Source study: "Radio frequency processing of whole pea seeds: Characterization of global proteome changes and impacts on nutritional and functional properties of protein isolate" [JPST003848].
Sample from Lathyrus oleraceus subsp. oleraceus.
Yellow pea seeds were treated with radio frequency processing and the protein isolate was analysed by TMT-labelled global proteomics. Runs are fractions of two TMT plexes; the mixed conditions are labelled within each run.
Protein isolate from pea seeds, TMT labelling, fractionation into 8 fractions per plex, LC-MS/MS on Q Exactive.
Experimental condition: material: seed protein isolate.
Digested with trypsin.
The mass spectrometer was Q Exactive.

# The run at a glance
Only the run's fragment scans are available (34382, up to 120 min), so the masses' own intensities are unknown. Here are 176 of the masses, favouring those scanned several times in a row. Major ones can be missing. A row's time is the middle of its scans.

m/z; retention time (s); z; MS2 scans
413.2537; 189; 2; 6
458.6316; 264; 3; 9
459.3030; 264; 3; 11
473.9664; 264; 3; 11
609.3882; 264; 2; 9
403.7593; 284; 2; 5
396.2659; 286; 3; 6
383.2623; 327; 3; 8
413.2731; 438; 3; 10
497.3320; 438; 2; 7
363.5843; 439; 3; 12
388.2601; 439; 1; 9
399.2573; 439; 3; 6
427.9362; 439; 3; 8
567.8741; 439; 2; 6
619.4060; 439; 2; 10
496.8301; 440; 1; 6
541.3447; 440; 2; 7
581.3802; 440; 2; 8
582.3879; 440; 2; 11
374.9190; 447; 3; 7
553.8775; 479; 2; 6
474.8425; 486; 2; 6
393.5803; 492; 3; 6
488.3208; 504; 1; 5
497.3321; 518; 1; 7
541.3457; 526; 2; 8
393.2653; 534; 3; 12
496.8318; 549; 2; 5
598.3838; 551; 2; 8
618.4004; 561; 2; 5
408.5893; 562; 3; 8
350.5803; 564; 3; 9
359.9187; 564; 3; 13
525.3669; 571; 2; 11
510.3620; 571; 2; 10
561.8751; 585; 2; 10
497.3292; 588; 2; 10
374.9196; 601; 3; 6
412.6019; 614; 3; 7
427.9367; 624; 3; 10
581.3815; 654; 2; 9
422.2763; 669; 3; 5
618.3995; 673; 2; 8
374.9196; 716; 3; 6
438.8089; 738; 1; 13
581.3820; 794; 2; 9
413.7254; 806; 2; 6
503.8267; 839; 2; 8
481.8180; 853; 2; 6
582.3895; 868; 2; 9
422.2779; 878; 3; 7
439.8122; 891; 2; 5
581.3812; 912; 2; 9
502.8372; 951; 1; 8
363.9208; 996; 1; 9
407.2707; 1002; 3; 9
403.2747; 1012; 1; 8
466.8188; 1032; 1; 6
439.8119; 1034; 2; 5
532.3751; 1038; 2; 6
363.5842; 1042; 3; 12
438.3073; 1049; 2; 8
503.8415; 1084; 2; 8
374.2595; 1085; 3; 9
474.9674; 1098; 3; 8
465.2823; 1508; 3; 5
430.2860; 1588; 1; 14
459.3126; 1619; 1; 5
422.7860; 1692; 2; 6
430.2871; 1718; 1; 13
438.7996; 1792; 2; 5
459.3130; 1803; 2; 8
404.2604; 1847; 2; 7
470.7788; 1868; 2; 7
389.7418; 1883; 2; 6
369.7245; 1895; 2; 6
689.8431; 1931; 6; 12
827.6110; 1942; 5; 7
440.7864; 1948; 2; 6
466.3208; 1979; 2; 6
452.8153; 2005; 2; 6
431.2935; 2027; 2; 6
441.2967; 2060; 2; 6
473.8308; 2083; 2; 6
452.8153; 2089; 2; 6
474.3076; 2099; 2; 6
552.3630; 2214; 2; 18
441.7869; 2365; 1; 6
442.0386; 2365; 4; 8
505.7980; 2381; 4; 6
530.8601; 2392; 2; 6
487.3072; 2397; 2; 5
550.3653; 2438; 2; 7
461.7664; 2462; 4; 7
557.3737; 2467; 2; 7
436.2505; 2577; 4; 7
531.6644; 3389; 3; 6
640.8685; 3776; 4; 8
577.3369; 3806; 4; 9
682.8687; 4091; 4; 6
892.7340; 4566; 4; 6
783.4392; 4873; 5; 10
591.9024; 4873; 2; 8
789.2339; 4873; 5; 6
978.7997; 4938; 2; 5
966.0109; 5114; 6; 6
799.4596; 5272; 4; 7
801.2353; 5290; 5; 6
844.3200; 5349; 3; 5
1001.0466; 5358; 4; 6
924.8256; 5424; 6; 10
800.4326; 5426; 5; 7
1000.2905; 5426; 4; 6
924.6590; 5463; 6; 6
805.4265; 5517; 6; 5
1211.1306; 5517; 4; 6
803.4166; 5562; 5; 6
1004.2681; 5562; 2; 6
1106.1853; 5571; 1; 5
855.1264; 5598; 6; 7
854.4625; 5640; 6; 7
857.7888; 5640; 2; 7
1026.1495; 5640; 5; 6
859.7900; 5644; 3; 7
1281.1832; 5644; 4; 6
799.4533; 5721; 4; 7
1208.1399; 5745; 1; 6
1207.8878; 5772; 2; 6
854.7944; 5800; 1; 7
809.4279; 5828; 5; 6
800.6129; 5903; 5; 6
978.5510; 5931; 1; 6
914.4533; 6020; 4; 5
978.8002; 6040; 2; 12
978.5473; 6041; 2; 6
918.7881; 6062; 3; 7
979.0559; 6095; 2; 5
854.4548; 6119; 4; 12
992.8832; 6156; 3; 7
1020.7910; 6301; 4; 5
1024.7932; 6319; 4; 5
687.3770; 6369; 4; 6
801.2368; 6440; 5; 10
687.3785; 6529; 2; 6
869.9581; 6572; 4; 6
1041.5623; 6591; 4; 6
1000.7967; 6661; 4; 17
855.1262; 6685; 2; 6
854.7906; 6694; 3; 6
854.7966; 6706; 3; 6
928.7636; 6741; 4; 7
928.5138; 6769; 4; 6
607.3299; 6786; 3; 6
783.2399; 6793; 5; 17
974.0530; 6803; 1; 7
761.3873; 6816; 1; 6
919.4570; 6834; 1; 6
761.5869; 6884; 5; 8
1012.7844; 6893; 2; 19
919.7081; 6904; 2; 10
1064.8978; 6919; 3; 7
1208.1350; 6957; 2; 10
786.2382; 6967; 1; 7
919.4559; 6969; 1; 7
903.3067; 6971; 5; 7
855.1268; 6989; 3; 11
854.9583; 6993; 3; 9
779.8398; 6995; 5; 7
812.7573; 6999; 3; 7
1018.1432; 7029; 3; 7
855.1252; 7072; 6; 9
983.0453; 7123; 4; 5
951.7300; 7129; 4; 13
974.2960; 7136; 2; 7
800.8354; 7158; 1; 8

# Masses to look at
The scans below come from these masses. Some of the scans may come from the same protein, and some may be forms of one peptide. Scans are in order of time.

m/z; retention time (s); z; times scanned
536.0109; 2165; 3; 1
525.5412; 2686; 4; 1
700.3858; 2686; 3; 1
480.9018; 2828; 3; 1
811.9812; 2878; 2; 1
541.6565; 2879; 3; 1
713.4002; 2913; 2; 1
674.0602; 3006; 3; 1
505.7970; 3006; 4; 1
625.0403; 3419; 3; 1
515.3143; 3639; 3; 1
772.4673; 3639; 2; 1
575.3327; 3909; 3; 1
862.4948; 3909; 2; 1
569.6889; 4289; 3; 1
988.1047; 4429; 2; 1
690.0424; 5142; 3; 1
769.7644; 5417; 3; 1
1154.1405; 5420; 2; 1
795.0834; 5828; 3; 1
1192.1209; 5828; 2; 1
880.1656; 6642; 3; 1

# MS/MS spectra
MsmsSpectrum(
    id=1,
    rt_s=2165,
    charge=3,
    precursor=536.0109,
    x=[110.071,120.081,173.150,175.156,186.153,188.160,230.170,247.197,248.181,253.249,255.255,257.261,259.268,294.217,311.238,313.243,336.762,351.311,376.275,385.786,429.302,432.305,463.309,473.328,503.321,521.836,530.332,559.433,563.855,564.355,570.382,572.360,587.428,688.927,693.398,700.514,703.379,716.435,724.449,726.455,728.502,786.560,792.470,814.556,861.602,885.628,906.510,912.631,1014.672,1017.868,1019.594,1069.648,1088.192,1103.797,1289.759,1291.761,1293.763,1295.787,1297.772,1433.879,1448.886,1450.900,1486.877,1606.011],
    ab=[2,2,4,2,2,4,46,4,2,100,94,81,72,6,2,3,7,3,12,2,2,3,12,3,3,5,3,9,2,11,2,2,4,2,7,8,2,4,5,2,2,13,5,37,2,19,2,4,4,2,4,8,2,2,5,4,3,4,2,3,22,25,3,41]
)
Top candidate: [TMT6plex]-K[TMT6plex]LNVETSK[TMT6plex] (prob. 0.99)
From: Clathrin light chain (KIW84_072924, A0A9D4ZWM2)
Matched peaks: [(230.170, "cleaved tag"), (294.217, "b1(2+)"), (376.275, "y1"), (463.309, "y2"), (521.836, "b5(2+)"), (530.332, "precursor-NH3(3+)"), (559.433, "a1"), (564.355, "y3"), (572.360, "b6(2+)"), (587.428, "b1"), (693.398, "y4"), (700.514, "b2"), (786.560, "a3"), (792.470, "y5"), (814.556, "b3"), (906.510, "y6"), (1019.594, "y7"), (1606.011, "precursor")]

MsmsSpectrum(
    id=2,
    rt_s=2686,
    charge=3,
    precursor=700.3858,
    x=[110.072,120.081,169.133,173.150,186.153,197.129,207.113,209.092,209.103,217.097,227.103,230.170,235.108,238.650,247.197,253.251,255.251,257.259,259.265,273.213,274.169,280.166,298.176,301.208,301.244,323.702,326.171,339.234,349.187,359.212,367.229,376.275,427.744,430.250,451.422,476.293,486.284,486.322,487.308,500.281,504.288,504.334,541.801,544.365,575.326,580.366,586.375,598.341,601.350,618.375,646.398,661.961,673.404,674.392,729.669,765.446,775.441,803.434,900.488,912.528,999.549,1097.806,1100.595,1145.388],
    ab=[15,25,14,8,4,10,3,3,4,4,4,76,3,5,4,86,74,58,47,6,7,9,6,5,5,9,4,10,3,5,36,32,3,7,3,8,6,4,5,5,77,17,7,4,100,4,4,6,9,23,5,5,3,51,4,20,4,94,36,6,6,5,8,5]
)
Top candidate: [TMT6plex]-HHAVEPVTSFFNQK[TMT6plex] (prob. 0.99)
From: Phenylcoumaran benzylic ether reductase Betv6 (KIW84_024590, A0A9D5BCX8)
Matched peaks: [(110.072, "imm. H"), (120.081, "imm. F"), (169.133, "internal PV-CO"), (197.129, "internal PV"), (207.113, "internal SF-CO"), (209.092, "internal EP-H2O"), (209.103, "internal HA"), (217.097, "internal SF-H2O"), (227.103, "internal EP"), (230.170, "cleaved tag"), (235.108, "internal SF"), (280.166, "internal PVT-H2O"), (298.176, "internal PVT"), (326.171, "internal VEP"), (339.234, "a1"), (367.229, "b1"), (376.275, "y1"), (476.293, "a2"), (486.322, "y2-H2O"), (487.308, "y2-NH3"), (500.281, "b7(2+)"), (504.288, "b2"), (504.334, "y2"), (541.801, "b8-H2O(2+)"), (575.326, "b3"), (601.350, "y3-NH3"), (618.375, "y3"), (646.398, "a4"), (674.392, "b4"), (765.446, "y4"), (775.441, "a5"), (803.434, "b5"), (900.488, "b6"), (999.549, "b7"), (1100.595, "b8")]

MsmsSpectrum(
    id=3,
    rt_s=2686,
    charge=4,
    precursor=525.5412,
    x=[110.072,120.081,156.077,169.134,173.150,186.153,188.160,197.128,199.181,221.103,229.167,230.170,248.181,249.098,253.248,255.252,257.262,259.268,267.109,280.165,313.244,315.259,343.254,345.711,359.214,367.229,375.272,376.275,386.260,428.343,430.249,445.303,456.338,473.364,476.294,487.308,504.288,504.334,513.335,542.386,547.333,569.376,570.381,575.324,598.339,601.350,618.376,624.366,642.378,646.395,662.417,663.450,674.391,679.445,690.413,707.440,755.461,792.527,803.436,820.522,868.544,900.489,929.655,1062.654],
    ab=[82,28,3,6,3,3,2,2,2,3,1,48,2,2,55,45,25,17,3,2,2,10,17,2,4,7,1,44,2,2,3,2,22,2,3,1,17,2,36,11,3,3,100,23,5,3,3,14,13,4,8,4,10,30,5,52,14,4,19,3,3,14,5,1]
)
The same neutral mass as scan 2, at another charge and at about the same time. Shared peaks include that scan's b2, b3, b4, b5, b6, y1, y2 and y3.
Top candidate: [TMT6plex]-HHAVEPVTSFFNQK[TMT6plex] (prob. 0.99)
From: Phenylcoumaran benzylic ether reductase Betv6 (KIW84_024590, A0A9D5BCX8)
Matched peaks: [(110.072, "imm. H"), (120.081, "imm. F"), (230.170, "cleaved tag"), (367.229, "b1"), (376.275, "y1"), (476.294, "a2"), (487.308, "y2-NH3"), (504.288, "b2"), (504.334, "y2"), (547.333, "a3"), (575.324, "b3"), (601.350, "y3-NH3"), (618.376, "y3"), (646.395, "a4"), (674.391, "b4"), (803.436, "b5"), (900.489, "b6")]
Probably co-isolated: [TMT6plex]-ILNHLIEHK[TMT6plex]/3 at m/z 525.66, with b2 456.338, y2 513.335, b3 570.381, y3 642.378, b4 707.440, y4 755.461, b5 820.522, y5 868.544, b7 1062.654

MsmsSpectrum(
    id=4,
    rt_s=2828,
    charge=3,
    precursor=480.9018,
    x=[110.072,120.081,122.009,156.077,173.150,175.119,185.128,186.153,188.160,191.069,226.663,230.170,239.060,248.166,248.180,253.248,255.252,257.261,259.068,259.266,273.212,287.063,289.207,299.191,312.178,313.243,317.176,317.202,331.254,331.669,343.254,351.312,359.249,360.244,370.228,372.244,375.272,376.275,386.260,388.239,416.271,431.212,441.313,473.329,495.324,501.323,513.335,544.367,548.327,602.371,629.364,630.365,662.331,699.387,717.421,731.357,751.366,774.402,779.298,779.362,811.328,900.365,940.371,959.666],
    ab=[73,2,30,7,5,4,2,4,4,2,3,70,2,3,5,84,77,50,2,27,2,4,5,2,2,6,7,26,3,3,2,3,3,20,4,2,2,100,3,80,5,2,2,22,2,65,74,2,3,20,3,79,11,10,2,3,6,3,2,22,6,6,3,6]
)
Top candidate: [+229.1629]-SALEC[+45.9877]C[+45.9877]HK[+229.1629] (prob. 0.90)
From: Alcohol dehydrogenase class-3 (P80572)
Matched peaks: [(110.072, "imm. H"), (185.128, "internal AL"), (230.170, "cleaved tag"), (259.068, "internal C[+45.9877]H-CO"), (287.063, "internal C[+45.9877]H"), (289.207, "a1"), (317.202, "b1"), (331.669, "y3(2+)"), (359.249, "y1-NH3"), (360.244, "a2"), (370.228, "b2-H2O"), (376.275, "y1"), (388.239, "b2"), (473.329, "a3"), (495.324, "y2-H2O"), (501.323, "b3"), (513.335, "y2"), (602.371, "a4"), (630.365, "b4"), (662.331, "y3"), (751.366, "a5"), (779.362, "b5"), (811.328, "y4"), (940.371, "y5")]

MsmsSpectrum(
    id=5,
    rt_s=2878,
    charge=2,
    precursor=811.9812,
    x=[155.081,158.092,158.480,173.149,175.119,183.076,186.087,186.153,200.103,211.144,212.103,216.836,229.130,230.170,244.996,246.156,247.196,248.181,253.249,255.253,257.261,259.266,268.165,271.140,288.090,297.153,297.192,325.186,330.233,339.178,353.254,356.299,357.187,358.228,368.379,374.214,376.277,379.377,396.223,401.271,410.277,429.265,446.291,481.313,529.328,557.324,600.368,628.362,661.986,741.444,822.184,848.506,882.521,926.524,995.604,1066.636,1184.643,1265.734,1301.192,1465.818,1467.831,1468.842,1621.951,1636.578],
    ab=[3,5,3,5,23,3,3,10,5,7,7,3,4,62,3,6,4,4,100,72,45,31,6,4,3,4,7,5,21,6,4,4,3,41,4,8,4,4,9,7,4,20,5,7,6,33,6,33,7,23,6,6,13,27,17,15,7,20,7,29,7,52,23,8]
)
Top candidate: [TMT6plex]-QAQALAGGPLIQAR (prob. 0.99)
From: SAM domain-containing protein (KIW84_052208, A0A9D4WM32)
Matched peaks: [(158.092, "y1-NH3"), (175.119, "y1"), (186.087, "internal AGG"), (212.103, "internal GGP"), (229.130, "y2-NH3"), (230.170, "cleaved tag"), (246.156, "y2"), (268.165, "internal GPL"), (271.140, "internal AQA"), (325.186, "internal GGPL"), (330.233, "a1"), (357.187, "y3-NH3"), (358.228, "b1"), (374.214, "y3"), (401.271, "a2"), (429.265, "b2"), (529.328, "a3"), (557.324, "b3"), (600.368, "a4"), (628.362, "b4"), (741.444, "b5"), (882.521, "y9"), (926.524, "b8"), (995.604, "y10"), (1066.636, "y11"), (1265.734, "y13")]

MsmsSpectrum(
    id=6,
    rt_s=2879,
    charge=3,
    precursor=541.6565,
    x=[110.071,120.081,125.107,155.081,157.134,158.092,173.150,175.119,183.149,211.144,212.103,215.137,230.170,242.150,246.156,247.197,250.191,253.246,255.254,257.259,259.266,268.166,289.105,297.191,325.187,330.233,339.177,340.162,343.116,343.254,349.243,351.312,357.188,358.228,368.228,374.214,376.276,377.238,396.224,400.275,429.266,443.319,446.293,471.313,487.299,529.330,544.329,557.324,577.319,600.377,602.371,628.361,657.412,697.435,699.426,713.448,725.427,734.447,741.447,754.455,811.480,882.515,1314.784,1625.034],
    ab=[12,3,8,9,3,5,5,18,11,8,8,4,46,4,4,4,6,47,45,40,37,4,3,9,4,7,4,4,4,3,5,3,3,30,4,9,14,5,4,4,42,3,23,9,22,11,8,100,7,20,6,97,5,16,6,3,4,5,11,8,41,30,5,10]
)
Same neutral mass as scan 5, at another charge and at about the same time. Recurring here: scan 5's b2, b3, b4, b5, y1, y2, y3 and y9.
Top candidate: [TMT6plex]-QAQALAGGPLIQAR (prob. 0.99)
From: SAM domain-containing protein (KIW84_052208, A0A9D4WM32)
Matched peaks: [(155.081, "internal GP"), (158.092, "y1-NH3"), (175.119, "y1"), (183.149, "internal PL-CO"), (211.144, "internal PL"), (212.103, "internal GGP"), (230.170, "cleaved tag"), (242.150, "internal IQ"), (246.156, "y2"), (268.166, "internal GPL"), (325.187, "internal GGPL"), (330.233, "a1"), (357.188, "y3-NH3"), (358.228, "b1"), (374.214, "y3"), (429.266, "b2"), (487.299, "y4"), (529.330, "a3"), (557.324, "b3"), (600.377, "y5"), (628.361, "b4"), (697.435, "y6"), (713.448, "a5"), (741.447, "b5"), (754.455, "y7"), (811.480, "y8"), (882.515, "y9")]

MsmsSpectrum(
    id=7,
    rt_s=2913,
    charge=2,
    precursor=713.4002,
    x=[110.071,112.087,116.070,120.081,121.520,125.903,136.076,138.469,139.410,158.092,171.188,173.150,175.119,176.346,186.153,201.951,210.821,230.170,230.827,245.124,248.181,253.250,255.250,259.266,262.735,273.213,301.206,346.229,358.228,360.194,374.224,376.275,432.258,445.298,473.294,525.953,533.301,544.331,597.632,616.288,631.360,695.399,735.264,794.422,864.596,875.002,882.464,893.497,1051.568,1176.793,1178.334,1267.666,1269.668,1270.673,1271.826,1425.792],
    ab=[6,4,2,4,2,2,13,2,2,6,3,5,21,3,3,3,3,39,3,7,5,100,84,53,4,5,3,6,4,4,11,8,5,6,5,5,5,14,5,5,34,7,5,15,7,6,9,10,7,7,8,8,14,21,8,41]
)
Top candidate: [TMT6plex]-GSVASYVTGISR (prob. 0.99)
From: starch synthase (KIW84_043458, A0A9D4XDW8)
Matched peaks: [(112.087, "imm. R-NH3"), (136.076, "imm. Y"), (158.092, "y1-NH3"), (175.119, "y1"), (230.170, "cleaved tag"), (245.124, "y2-NH3"), (346.229, "a2"), (374.224, "b2"), (432.258, "y4"), (445.298, "a3"), (473.294, "b3"), (533.301, "y5"), (544.331, "b4"), (631.360, "b5"), (794.422, "b6"), (882.464, "y8"), (893.497, "b7"), (1051.568, "b9"), (1425.792, "precursor")]

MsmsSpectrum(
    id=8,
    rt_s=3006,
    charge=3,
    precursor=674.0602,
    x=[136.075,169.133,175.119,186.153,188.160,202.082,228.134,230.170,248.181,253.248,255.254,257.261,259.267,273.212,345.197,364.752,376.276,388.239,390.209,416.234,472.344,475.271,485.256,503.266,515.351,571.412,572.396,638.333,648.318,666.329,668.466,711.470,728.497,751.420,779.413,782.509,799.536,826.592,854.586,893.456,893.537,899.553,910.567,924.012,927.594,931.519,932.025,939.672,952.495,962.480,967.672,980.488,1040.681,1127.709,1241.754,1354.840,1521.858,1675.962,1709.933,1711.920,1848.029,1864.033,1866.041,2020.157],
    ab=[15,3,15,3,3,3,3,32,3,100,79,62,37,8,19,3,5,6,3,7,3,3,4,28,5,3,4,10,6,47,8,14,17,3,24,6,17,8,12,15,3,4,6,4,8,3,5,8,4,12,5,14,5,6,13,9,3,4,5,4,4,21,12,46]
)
Top candidate: [TMT6plex]-DASYLNSLQAPVK[TMT6plex]R (prob. 0.99)
From: dihydropyrimidinase (KIW84_020585, A0A9D4Y6S0)
Matched peaks: [(136.075, "imm. Y"), (175.119, "y1"), (230.170, "cleaved tag"), (345.197, "b1"), (364.752, "y4(2+)"), (388.239, "a2"), (416.234, "b2"), (475.271, "a3"), (485.256, "b3-H2O"), (503.266, "b3"), (515.351, "y2-NH3"), (638.333, "a4"), (648.318, "b4-H2O"), (666.329, "b4"), (711.470, "y4-NH3"), (728.497, "y4"), (751.420, "a5"), (779.413, "b5"), (782.509, "y5-NH3"), (799.536, "y5"), (893.456, "b6"), (910.567, "y6-NH3"), (927.594, "y6"), (952.495, "a7"), (962.480, "b7-H2O"), (980.488, "b7"), (1040.681, "y7"), (1127.709, "y8"), (1241.754, "y9"), (1354.840, "y10"), (1675.962, "y13"), (2020.157, "precursor")]

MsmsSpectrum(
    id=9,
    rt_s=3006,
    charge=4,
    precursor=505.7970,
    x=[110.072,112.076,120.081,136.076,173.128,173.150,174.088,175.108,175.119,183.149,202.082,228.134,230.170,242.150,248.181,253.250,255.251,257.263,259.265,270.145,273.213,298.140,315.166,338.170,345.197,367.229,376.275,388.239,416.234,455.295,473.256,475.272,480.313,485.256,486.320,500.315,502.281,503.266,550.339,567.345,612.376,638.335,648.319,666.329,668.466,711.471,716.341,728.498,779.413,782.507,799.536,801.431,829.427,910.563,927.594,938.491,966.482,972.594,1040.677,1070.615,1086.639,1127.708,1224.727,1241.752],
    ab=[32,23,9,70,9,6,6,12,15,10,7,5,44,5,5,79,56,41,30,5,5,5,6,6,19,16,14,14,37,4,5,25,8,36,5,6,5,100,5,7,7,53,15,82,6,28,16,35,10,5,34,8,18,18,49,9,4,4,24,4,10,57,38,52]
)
The same neutral mass as scan 8, at another charge and at about the same time. Shared peaks include that scan's b5, y1, y4, y5, y6, y7, y8 and y9.
Top candidate: [TMT6plex]-DASYLNSLQAPVK[TMT6plex]R (prob. 0.99)
From: dihydropyrimidinase (KIW84_020585, A0A9D4Y6S0)
Matched peaks: [(136.076, "imm. Y"), (174.088, "internal NS-CO"), (175.119, "y1"), (202.082, "internal NS"), (228.134, "internal LN"), (230.170, "cleaved tag"), (242.150, "internal LQ"), (315.166, "internal LNS"), (345.197, "b1"), (388.239, "a2"), (416.234, "b2"), (475.272, "a3"), (485.256, "b3-H2O"), (503.266, "b3"), (612.376, "y9-H2O(2+)"), (638.335, "a4"), (648.319, "b4-H2O"), (666.329, "b4"), (711.471, "y4-NH3"), (728.498, "y4"), (779.413, "b5"), (782.507, "y5-NH3"), (799.536, "y5"), (910.563, "y6-NH3"), (927.594, "y6"), (1040.677, "y7"), (1127.708, "y8"), (1224.727, "y9-NH3"), (1241.752, "y9")]

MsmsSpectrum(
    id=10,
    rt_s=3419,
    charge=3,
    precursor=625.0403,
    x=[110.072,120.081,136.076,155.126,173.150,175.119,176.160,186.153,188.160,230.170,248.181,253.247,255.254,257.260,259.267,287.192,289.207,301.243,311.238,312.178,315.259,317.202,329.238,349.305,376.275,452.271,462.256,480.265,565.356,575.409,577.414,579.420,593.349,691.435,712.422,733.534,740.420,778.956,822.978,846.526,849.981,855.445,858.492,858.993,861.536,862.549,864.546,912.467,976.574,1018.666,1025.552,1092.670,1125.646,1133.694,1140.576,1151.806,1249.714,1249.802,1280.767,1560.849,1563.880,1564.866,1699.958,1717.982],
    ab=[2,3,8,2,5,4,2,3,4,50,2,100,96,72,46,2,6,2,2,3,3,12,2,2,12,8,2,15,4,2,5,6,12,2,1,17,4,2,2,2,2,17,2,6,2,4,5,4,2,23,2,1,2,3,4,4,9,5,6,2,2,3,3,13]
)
Top candidate: [TMT6plex]-SYLFDGLDK[TMT6plex]K[TMT6plex] (prob. 0.99)
From: dihydropyrimidinase (KIW84_020585, A0A9D4Y6S0)
Matched peaks: [(120.081, "imm. F"), (136.076, "imm. Y"), (230.170, "cleaved tag"), (289.207, "a1"), (317.202, "b1"), (376.275, "y1"), (452.271, "a2"), (462.256, "b2-H2O"), (480.265, "b2"), (565.356, "a3"), (593.349, "b3"), (712.422, "a4"), (733.534, "y2"), (740.420, "b4"), (778.956, "y9(2+)"), (855.445, "b5"), (912.467, "b6"), (1018.666, "y5"), (1025.552, "b7"), (1133.694, "y6"), (1140.576, "b8"), (1280.767, "y7")]

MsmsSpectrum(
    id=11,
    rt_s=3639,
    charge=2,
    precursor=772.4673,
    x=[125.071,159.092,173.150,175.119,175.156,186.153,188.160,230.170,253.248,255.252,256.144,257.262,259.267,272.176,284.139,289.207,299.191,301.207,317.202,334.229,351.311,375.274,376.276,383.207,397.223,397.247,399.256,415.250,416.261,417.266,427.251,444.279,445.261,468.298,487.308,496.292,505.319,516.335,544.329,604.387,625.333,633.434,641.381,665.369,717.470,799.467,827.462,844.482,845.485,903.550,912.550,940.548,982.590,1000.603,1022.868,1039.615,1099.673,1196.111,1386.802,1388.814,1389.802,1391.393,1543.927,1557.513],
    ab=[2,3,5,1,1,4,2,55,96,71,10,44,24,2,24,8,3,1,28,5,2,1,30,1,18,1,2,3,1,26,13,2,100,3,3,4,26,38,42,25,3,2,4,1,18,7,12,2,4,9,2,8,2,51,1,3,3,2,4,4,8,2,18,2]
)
Top candidate: [TMT6plex]-SQVPWLVEK[TMT6plex] (prob. 0.99)
From: Alcohol dehydrogenase class-3 (P80572)
Matched peaks: [(159.092, "imm. W"), (230.170, "cleaved tag"), (256.144, "internal PW-CO"), (284.139, "internal PW"), (289.207, "a1"), (317.202, "b1"), (376.276, "y1"), (383.207, "internal VPW"), (397.223, "internal PWL"), (417.266, "a2"), (427.251, "b2-H2O"), (445.261, "b2"), (487.308, "y2-H2O"), (496.292, "internal VPWL"), (505.319, "y2"), (516.335, "a3"), (544.329, "b3"), (604.387, "y3"), (625.333, "internal PWLVE"), (641.381, "b4"), (717.470, "y4"), (799.467, "a5"), (827.462, "b5"), (903.550, "y5"), (912.550, "a6"), (940.548, "b6"), (982.590, "y6-H2O"), (1000.603, "y6"), (1039.615, "b7"), (1099.673, "y7"), (1543.927, "precursor")]

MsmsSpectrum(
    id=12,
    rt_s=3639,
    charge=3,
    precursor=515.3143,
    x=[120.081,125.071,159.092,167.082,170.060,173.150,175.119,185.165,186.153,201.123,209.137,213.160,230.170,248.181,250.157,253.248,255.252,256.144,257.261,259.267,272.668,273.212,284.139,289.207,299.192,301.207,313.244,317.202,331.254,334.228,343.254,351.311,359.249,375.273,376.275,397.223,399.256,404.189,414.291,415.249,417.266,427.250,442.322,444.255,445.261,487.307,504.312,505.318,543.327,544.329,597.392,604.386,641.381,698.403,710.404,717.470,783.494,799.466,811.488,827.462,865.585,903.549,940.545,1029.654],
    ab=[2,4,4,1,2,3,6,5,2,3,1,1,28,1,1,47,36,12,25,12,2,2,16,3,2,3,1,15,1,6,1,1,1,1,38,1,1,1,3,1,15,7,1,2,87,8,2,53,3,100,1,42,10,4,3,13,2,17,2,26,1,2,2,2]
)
Same neutral mass as scan 11, at another charge and at about the same time. Shared peaks include that scan's b4, b5, b6, y1, y2, y3, y4 and y5.
Top candidate: [TMT6plex]-SQVPWLVEK[TMT6plex] (prob. 0.99)
From: Alcohol dehydrogenase class-3 (P80572)
Matched peaks: [(159.092, "imm. W"), (185.165, "internal LV-CO"), (213.160, "internal LV"), (230.170, "cleaved tag"), (256.144, "internal PW-CO"), (284.139, "internal PW"), (289.207, "a1"), (317.202, "b1"), (359.249, "y1-NH3"), (376.275, "y1"), (397.223, "internal PWL"), (417.266, "a2"), (427.250, "b2-H2O"), (445.261, "b2"), (487.307, "y2-H2O"), (505.318, "y2"), (544.329, "b3"), (604.386, "y3"), (641.381, "b4"), (717.470, "y4"), (799.466, "a5"), (827.462, "b5"), (903.549, "y5"), (940.545, "b6")]

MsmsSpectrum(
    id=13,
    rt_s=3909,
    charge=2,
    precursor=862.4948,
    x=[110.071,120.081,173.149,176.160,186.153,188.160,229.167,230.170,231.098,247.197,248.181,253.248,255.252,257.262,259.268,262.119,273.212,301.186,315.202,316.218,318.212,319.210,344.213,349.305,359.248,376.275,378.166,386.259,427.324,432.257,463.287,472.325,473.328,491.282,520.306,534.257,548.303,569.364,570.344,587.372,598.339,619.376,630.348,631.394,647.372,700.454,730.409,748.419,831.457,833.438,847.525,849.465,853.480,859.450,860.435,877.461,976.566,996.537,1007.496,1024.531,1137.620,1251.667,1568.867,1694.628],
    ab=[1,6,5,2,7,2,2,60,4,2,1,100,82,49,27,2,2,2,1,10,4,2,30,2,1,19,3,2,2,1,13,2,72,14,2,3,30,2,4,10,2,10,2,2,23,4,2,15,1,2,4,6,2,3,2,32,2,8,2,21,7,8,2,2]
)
Top candidate: [TMT6plex]-NFGVTEFINPK[TMT6plex] (prob. 0.99)
From: Alcohol dehydrogenase class-3 (P80572)
Matched peaks: [(120.081, "imm. F"), (230.170, "cleaved tag"), (231.098, "internal TE"), (316.218, "a1"), (344.213, "b1"), (359.248, "y1-NH3"), (376.275, "y1"), (378.166, "internal TEF"), (463.287, "a2"), (473.328, "y2"), (491.282, "b2"), (520.306, "a3"), (548.303, "b3"), (569.364, "y3-H2O"), (570.344, "y3-NH3"), (587.372, "y3"), (619.376, "a4"), (630.348, "b4-NH3"), (647.372, "b4"), (700.454, "y4"), (730.409, "b5-H2O"), (748.419, "b5"), (847.525, "y5"), (849.465, "a6"), (853.480, "precursor-H2O(2+)"), (859.450, "b6-H2O"), (860.435, "b6-NH3"), (877.461, "b6"), (976.566, "y6"), (996.537, "a7"), (1007.496, "b7-NH3"), (1024.531, "b7"), (1137.620, "b8"), (1251.667, "b9")]

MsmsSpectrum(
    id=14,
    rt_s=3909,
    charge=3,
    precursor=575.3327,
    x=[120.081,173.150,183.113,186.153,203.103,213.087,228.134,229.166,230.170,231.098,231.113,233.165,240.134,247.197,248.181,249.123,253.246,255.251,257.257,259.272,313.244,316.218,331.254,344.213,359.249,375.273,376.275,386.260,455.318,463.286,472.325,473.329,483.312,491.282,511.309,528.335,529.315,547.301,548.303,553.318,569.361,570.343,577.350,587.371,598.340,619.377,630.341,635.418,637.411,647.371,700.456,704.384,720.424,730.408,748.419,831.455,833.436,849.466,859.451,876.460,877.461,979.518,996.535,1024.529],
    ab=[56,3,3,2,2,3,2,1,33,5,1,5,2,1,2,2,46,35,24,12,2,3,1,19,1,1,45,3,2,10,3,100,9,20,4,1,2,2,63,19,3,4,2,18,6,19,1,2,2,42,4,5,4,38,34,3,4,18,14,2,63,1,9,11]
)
Same neutral mass as scan 13, in a different charge state and at about the same time. Shared peaks include scan 13's b4, b5, b6, b7, y1, y2, y3 and y4.
Top candidate: [TMT6plex]-NFGVTEFINPK[TMT6plex] (prob. 0.99)
From: Alcohol dehydrogenase class-3 (P80572)
Matched peaks: [(120.081, "imm. F"), (203.103, "internal TE-CO"), (213.087, "internal TE-H2O"), (228.134, "internal IN"), (230.170, "cleaved tag"), (231.098, "internal TE"), (316.218, "a1"), (344.213, "b1"), (359.249, "y1-NH3"), (376.275, "y1"), (455.318, "y2-H2O"), (463.286, "a2"), (473.329, "y2"), (491.282, "b2"), (548.303, "b3"), (569.361, "y3-H2O"), (570.343, "y3-NH3"), (587.371, "y3"), (619.377, "a4"), (630.341, "b4-NH3"), (647.371, "b4"), (700.456, "y4"), (720.424, "a5"), (730.408, "b5-H2O"), (748.419, "b5"), (849.466, "a6"), (859.451, "b6-H2O"), (877.461, "b6"), (996.535, "a7"), (1024.529, "b7")]

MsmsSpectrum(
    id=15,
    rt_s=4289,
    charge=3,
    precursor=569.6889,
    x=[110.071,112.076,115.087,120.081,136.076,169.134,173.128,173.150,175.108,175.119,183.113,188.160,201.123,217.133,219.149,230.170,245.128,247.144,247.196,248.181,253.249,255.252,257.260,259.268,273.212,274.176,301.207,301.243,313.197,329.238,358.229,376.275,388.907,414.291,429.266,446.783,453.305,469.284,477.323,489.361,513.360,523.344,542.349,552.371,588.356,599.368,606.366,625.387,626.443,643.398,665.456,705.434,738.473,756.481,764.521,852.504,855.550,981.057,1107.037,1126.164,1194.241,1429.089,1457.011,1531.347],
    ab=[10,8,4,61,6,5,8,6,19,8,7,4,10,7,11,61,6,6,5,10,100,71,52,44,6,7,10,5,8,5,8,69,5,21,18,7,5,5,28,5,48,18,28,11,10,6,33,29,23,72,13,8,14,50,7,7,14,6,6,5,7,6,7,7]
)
Top candidate: [TMT6plex]-QALTLVFVETK[TMT6plex] (prob. 0.99)
From: RNA helicase (KIW84_052997, A0A9D4WP50)
Matched peaks: [(120.081, "imm. F"), (230.170, "cleaved tag"), (358.229, "b1"), (376.275, "y1"), (429.266, "b2"), (477.323, "y2"), (542.349, "b3"), (588.356, "y3-H2O"), (606.366, "y3"), (625.387, "b4-H2O"), (643.398, "b4"), (705.434, "y4"), (738.473, "b5-H2O"), (756.481, "b5"), (852.504, "y5"), (855.550, "b6")]

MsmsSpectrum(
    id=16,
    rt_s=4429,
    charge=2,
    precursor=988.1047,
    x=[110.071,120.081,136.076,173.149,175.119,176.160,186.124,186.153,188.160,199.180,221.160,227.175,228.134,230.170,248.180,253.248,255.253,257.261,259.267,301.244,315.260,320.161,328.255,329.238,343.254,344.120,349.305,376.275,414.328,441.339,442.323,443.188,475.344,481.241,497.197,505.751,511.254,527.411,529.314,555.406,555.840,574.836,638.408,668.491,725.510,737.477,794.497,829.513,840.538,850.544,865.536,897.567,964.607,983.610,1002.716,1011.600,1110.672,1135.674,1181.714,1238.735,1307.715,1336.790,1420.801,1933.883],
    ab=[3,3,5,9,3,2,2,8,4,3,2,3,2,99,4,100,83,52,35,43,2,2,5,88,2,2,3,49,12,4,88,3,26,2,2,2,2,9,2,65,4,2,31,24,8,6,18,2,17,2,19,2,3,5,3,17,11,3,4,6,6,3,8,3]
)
Top candidate: [TMT6plex]-VIILGDGNVAGVYVK[TMT6plex] (prob. 0.99)
From: Phenylcoumaran benzylic ether reductase Betv6 (KIW84_024590, A0A9D5BCX8)
Matched peaks: [(136.076, "imm. Y"), (199.180, "internal II-CO"), (227.175, "internal II"), (228.134, "internal VAG"), (230.170, "cleaved tag"), (301.244, "a1"), (320.161, "internal GVY"), (329.238, "b1"), (344.120, "internal GDGN"), (376.275, "y1"), (414.328, "a2"), (442.323, "b2"), (475.344, "y2"), (527.411, "a3"), (555.406, "b3"), (638.408, "y3"), (668.491, "b4"), (725.510, "b5"), (737.477, "y4"), (794.497, "y5"), (840.538, "b6"), (865.536, "y6"), (897.567, "b7"), (964.607, "y7"), (983.610, "a8"), (1011.600, "b8"), (1110.672, "b9"), (1135.674, "y9"), (1181.714, "b10"), (1238.735, "b11"), (1307.715, "y11"), (1420.801, "y12")]

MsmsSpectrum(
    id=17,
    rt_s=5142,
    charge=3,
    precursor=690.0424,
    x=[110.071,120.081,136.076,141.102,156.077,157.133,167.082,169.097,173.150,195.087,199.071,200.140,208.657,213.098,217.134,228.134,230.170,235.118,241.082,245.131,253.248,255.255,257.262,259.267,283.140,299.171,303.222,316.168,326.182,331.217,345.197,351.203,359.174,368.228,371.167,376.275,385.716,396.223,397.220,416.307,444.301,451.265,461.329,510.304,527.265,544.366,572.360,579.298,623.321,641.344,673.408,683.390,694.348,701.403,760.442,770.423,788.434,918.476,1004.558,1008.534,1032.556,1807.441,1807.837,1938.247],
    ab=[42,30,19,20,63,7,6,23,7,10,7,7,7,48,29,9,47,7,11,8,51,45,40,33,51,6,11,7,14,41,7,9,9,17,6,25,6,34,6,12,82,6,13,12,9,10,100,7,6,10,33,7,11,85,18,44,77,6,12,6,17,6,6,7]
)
Top candidate: [TMT6plex]-TIQESPFPANLMLALGH (prob. 0.99)
From: Phenylcoumaran benzylic ether reductase Betv6 (KIW84_024590, A0A9D5BCX8)
Matched peaks: [(110.071, "imm. H"), (120.081, "imm. F"), (141.102, "internal PA-CO"), (156.077, "y1"), (169.097, "internal PA"), (195.087, "y2-H2O"), (200.140, "internal NL-CO"), (213.098, "y2"), (217.134, "internal PF-CO"), (228.134, "internal NL"), (230.170, "cleaved tag"), (245.131, "internal PF"), (283.140, "internal PAN"), (299.171, "internal ANL"), (303.222, "a1"), (316.168, "internal MLA"), (326.182, "y3"), (331.217, "b1"), (359.174, "internal NLM"), (396.223, "internal PANL"), (397.220, "y4"), (416.307, "a2"), (444.301, "b2"), (510.304, "y5"), (527.265, "internal PANLM"), (544.366, "a3"), (572.360, "b3"), (641.344, "y6"), (673.408, "a4"), (683.390, "b4-H2O"), (701.403, "b4"), (760.442, "a5"), (770.423, "b5-H2O"), (788.434, "b5"), (1004.558, "a7"), (1032.556, "b7")]

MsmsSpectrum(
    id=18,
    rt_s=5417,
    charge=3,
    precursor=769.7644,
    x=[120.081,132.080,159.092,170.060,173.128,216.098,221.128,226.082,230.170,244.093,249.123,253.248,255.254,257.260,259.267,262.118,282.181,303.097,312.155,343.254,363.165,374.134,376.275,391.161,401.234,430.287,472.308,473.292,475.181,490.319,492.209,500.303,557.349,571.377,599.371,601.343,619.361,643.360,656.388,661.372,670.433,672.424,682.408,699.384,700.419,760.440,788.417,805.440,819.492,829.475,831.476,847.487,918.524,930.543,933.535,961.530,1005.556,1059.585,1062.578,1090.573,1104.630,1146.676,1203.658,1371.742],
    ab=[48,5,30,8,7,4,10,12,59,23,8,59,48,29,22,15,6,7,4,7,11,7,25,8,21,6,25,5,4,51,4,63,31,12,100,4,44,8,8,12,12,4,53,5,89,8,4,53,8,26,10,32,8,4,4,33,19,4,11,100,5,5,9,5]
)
Top candidate: [TMT6plex]-GNVVTFNELVSIWENK[TMT6plex] (prob. 0.99)
From: Phenylcoumaran benzylic ether reductase Betv6 (KIW84_024590, A0A9D5BCX8)
Matched peaks: [(120.081, "imm. F"), (159.092, "imm. W"), (216.098, "internal NE-CO"), (221.128, "internal TF-CO"), (226.082, "internal NE-H2O"), (230.170, "cleaved tag"), (244.093, "internal NE"), (249.123, "internal TF"), (262.118, "internal FN"), (363.165, "internal TFN"), (376.275, "y1"), (391.161, "internal FNE"), (401.234, "b2"), (472.308, "a3"), (473.292, "y2-NH3"), (490.319, "y2"), (492.209, "internal TFNE"), (500.303, "b3"), (571.377, "a4"), (599.371, "b4"), (619.361, "y3"), (672.424, "a5"), (682.408, "b5-H2O"), (700.419, "b5"), (788.417, "y4-NH3"), (805.440, "y4"), (819.492, "a6"), (829.475, "b6-H2O"), (847.487, "b6"), (918.524, "y5"), (933.535, "a7"), (961.530, "b7"), (1005.556, "y6"), (1062.578, "a8"), (1090.573, "b8"), (1104.630, "y7"), (1203.658, "b9"), (1371.742, "b11-H2O")]

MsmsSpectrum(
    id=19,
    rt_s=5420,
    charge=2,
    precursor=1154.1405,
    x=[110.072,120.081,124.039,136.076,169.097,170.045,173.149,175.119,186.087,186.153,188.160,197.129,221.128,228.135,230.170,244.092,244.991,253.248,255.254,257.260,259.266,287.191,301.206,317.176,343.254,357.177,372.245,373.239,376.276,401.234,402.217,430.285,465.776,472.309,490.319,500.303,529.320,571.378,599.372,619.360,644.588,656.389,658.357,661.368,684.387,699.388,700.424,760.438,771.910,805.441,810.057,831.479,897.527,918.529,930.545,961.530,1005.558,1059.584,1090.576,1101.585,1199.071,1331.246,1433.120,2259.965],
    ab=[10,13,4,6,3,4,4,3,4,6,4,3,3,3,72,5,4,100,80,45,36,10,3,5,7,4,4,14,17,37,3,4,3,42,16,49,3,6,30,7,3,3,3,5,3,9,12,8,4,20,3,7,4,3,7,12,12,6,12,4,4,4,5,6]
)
The same neutral mass as scan 18, in a different charge state and at about the same time. The peaks in common include that scan's b7, b8, y1, y2, y3, y4, y5 and y6.
Top candidate: [TMT6plex]-GNVVTFNELVSIWENK[TMT6plex] (prob. 0.99)
From: Phenylcoumaran benzylic ether reductase Betv6 (KIW84_024590, A0A9D5BCX8)
Matched peaks: [(120.081, "imm. F"), (230.170, "cleaved tag"), (287.191, "b1"), (357.177, "internal NEL"), (373.239, "a2"), (376.276, "y1"), (401.234, "b2"), (472.309, "a3"), (490.319, "y2"), (500.303, "b3"), (571.378, "a4"), (599.372, "b4"), (619.360, "y3"), (700.424, "b5"), (805.441, "y4"), (918.529, "y5"), (961.530, "b7"), (1005.558, "y6"), (1090.576, "b8")]

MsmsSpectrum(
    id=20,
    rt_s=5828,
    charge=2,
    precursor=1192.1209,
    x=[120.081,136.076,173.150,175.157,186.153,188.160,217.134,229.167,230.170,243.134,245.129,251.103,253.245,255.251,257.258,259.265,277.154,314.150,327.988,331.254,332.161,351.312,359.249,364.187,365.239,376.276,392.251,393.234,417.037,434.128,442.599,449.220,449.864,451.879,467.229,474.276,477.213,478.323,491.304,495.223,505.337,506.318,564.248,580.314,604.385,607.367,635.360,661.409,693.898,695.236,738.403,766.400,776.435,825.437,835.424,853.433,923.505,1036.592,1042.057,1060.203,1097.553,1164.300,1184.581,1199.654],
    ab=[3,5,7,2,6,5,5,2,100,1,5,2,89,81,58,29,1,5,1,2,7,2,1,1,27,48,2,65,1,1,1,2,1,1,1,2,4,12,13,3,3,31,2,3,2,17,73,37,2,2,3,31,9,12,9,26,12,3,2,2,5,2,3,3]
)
Top candidate: [TMT6plex]-YIEMSPFSYLFDGLDK[TMT6plex] (prob. 0.99)
From: dihydropyrimidinase (KIW84_020585, A0A9D4Y6S0)
Matched peaks: [(120.081, "imm. F"), (136.076, "imm. Y"), (217.134, "internal PF-CO"), (230.170, "cleaved tag"), (243.134, "internal IE"), (245.129, "internal PF"), (251.103, "internal SY"), (277.154, "internal YL"), (314.150, "internal SPF-H2O"), (332.161, "internal SPF"), (359.249, "y1-NH3"), (364.187, "internal SYL"), (365.239, "a1"), (376.276, "y1"), (393.234, "b1"), (474.276, "y2-NH3"), (478.323, "a2"), (491.304, "y2"), (495.223, "internal PFSY"), (506.318, "b2"), (604.385, "y3"), (607.367, "a3"), (635.360, "b3"), (661.409, "y4"), (738.403, "a4"), (766.400, "b4"), (776.435, "y5"), (825.437, "a5"), (835.424, "b5-H2O"), (853.433, "b5"), (923.505, "y6"), (1036.592, "y7"), (1097.553, "b7"), (1184.581, "b8"), (1199.654, "y8")]

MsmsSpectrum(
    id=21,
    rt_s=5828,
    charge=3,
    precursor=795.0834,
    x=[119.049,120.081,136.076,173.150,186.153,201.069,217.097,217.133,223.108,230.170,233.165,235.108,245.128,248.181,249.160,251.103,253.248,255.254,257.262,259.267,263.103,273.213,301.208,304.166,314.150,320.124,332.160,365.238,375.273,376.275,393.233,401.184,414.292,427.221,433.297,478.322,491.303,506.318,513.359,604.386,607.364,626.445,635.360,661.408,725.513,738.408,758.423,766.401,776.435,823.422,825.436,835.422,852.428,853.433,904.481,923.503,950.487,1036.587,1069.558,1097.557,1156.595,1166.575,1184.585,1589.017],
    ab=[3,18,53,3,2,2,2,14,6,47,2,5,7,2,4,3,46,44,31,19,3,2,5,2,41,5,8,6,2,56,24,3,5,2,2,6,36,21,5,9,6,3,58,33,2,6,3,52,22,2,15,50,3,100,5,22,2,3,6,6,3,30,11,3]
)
Same neutral mass as scan 20, at another charge and at about the same time. Shared peaks include that scan's b8, y1, y2, y3, y4, y5, y6 and y7.
Top candidate: [TMT6plex]-YIEMSPFSYLFDGLDK[TMT6plex] (prob. 0.99)
From: dihydropyrimidinase (KIW84_020585, A0A9D4Y6S0)
Matched peaks: [(120.081, "imm. F"), (136.076, "imm. Y"), (217.097, "internal FS-H2O"), (217.133, "internal PF-CO"), (223.108, "internal SY-CO"), (230.170, "cleaved tag"), (235.108, "internal FS"), (245.128, "internal PF"), (251.103, "internal SY"), (263.103, "internal FD"), (314.150, "internal SPF-H2O"), (320.124, "internal FDG"), (332.160, "internal SPF"), (365.238, "a1"), (376.275, "y1"), (393.233, "b1"), (478.322, "a2"), (491.303, "y2"), (506.318, "b2"), (604.386, "y3"), (607.364, "a3"), (635.360, "b3"), (661.408, "y4"), (738.408, "a4"), (758.423, "y5-H2O"), (766.401, "b4"), (776.435, "y5"), (825.436, "a5"), (835.422, "b5-H2O"), (853.433, "b5"), (923.503, "y6"), (950.487, "b6"), (1036.587, "y7"), (1069.558, "a7"), (1097.557, "b7"), (1156.595, "a8"), (1166.575, "b8-H2O"), (1184.585, "b8")]

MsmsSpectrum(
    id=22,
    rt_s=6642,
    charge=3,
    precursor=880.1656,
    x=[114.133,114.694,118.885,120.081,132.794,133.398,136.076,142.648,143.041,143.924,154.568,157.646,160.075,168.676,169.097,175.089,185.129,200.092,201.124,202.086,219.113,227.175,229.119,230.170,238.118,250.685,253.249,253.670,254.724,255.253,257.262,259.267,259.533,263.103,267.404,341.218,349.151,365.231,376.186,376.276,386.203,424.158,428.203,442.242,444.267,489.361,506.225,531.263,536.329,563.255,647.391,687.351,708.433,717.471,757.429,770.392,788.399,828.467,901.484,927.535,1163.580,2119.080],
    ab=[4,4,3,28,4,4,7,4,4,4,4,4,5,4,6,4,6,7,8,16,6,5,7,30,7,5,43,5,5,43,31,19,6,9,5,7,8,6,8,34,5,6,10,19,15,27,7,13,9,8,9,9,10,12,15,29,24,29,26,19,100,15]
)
Top candidate: [TMT6plex]-VDQDTLFDLILAANYLDIK[TMT6plex] (prob. 0.90)
From: SKP1-like protein (KIW84_076660, A0A9D4VYF7)
Matched peaks: [(120.081, "imm. F"), (136.076, "imm. Y"), (230.170, "cleaved tag"), (349.151, "internal ANY"), (376.186, "internal LFD"), (376.276, "y1"), (444.267, "b2"), (489.361, "y2"), (506.225, "internal NYLD"), (687.351, "b4"), (717.471, "y4"), (770.392, "b5-H2O"), (788.399, "b5"), (901.484, "b6"), (1163.580, "b8")]

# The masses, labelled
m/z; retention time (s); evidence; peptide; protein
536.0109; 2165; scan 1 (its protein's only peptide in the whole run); [TMT6plex]-K[TMT6plex]LNVETSK[TMT6plex]; Clathrin light chain (A0A9D4ZWM2) (rests on one peptide)
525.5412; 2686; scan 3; [TMT6plex]-HHAVEPVTSFFNQK[TMT6plex]; Phenylcoumaran benzylic ether reductase Betv6 (A0A9D5BCX8)
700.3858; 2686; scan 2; [TMT6plex]-HHAVEPVTSFFNQK[TMT6plex]; Phenylcoumaran benzylic ether reductase Betv6 (A0A9D5BCX8)
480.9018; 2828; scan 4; [+229.1629]-SALEC[+45.9877]C[+45.9877]HK[+229.1629]; Alcohol dehydrogenase class-3 (P80572)
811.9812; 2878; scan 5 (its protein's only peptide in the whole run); [TMT6plex]-QAQALAGGPLIQAR; SAM domain-containing protein (A0A9D4WM32) (rests on one peptide)
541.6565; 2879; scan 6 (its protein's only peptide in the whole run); [TMT6plex]-QAQALAGGPLIQAR; SAM domain-containing protein (A0A9D4WM32) (rests on one peptide)
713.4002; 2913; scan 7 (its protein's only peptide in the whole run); [TMT6plex]-GSVASYVTGISR; starch synthase (A0A9D4XDW8) (rests on one peptide)
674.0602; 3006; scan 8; [TMT6plex]-DASYLNSLQAPVK[TMT6plex]R; dihydropyrimidinase (A0A9D4Y6S0)
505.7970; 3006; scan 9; [TMT6plex]-DASYLNSLQAPVK[TMT6plex]R; dihydropyrimidinase (A0A9D4Y6S0)
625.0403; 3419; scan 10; [TMT6plex]-SYLFDGLDK[TMT6plex]K[TMT6plex]; dihydropyrimidinase (A0A9D4Y6S0)
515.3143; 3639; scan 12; [TMT6plex]-SQVPWLVEK[TMT6plex]; Alcohol dehydrogenase class-3 (P80572)
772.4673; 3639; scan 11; [TMT6plex]-SQVPWLVEK[TMT6plex]; Alcohol dehydrogenase class-3 (P80572)
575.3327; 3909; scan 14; [TMT6plex]-NFGVTEFINPK[TMT6plex]; Alcohol dehydrogenase class-3 (P80572)
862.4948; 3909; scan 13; [TMT6plex]-NFGVTEFINPK[TMT6plex]; Alcohol dehydrogenase class-3 (P80572)
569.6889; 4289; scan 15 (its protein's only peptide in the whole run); [TMT6plex]-QALTLVFVETK[TMT6plex]; RNA helicase (A0A9D4WP50) (rests on one peptide)
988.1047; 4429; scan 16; [TMT6plex]-VIILGDGNVAGVYVK[TMT6plex]; Phenylcoumaran benzylic ether reductase Betv6 (A0A9D5BCX8)
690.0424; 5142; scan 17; [TMT6plex]-TIQESPFPANLMLALGH; Phenylcoumaran benzylic ether reductase Betv6 (A0A9D5BCX8)
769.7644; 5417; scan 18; [TMT6plex]-GNVVTFNELVSIWENK[TMT6plex]; Phenylcoumaran benzylic ether reductase Betv6 (A0A9D5BCX8)
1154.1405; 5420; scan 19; [TMT6plex]-GNVVTFNELVSIWENK[TMT6plex]; Phenylcoumaran benzylic ether reductase Betv6 (A0A9D5BCX8)
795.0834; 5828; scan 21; [TMT6plex]-YIEMSPFSYLFDGLDK[TMT6plex]; dihydropyrimidinase (A0A9D4Y6S0)
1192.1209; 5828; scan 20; [TMT6plex]-YIEMSPFSYLFDGLDK[TMT6plex]; dihydropyrimidinase (A0A9D4Y6S0)
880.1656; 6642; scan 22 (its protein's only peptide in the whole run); [TMT6plex]-VDQDTLFDLILAANYLDIK[TMT6plex]; SKP1-like protein (A0A9D4VYF7) (rests on one peptide)

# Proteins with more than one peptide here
- Scans 2, 3, 16, 17, 18 and 19: 4 peptides of Phenylcoumaran benzylic ether reductase Betv6 (KIW84_024590, A0A9D5BCX8). These scans cover residues 120-133, 176-190, 218-233 and 251-267 of its 308 residues.
- Scans 4, 11, 12, 13 and 14: 3 peptides of Alcohol dehydrogenase class-3 (P80572). These scans cover residues 236-246, 279-286 and 328-336 of its 378 residues.
- Scans 8, 9, 10, 20 and 21: 3 peptides of dihydropyrimidinase (KIW84_020585, A0A9D4Y6S0). These scans cover residues 507-537 of its 542 residues.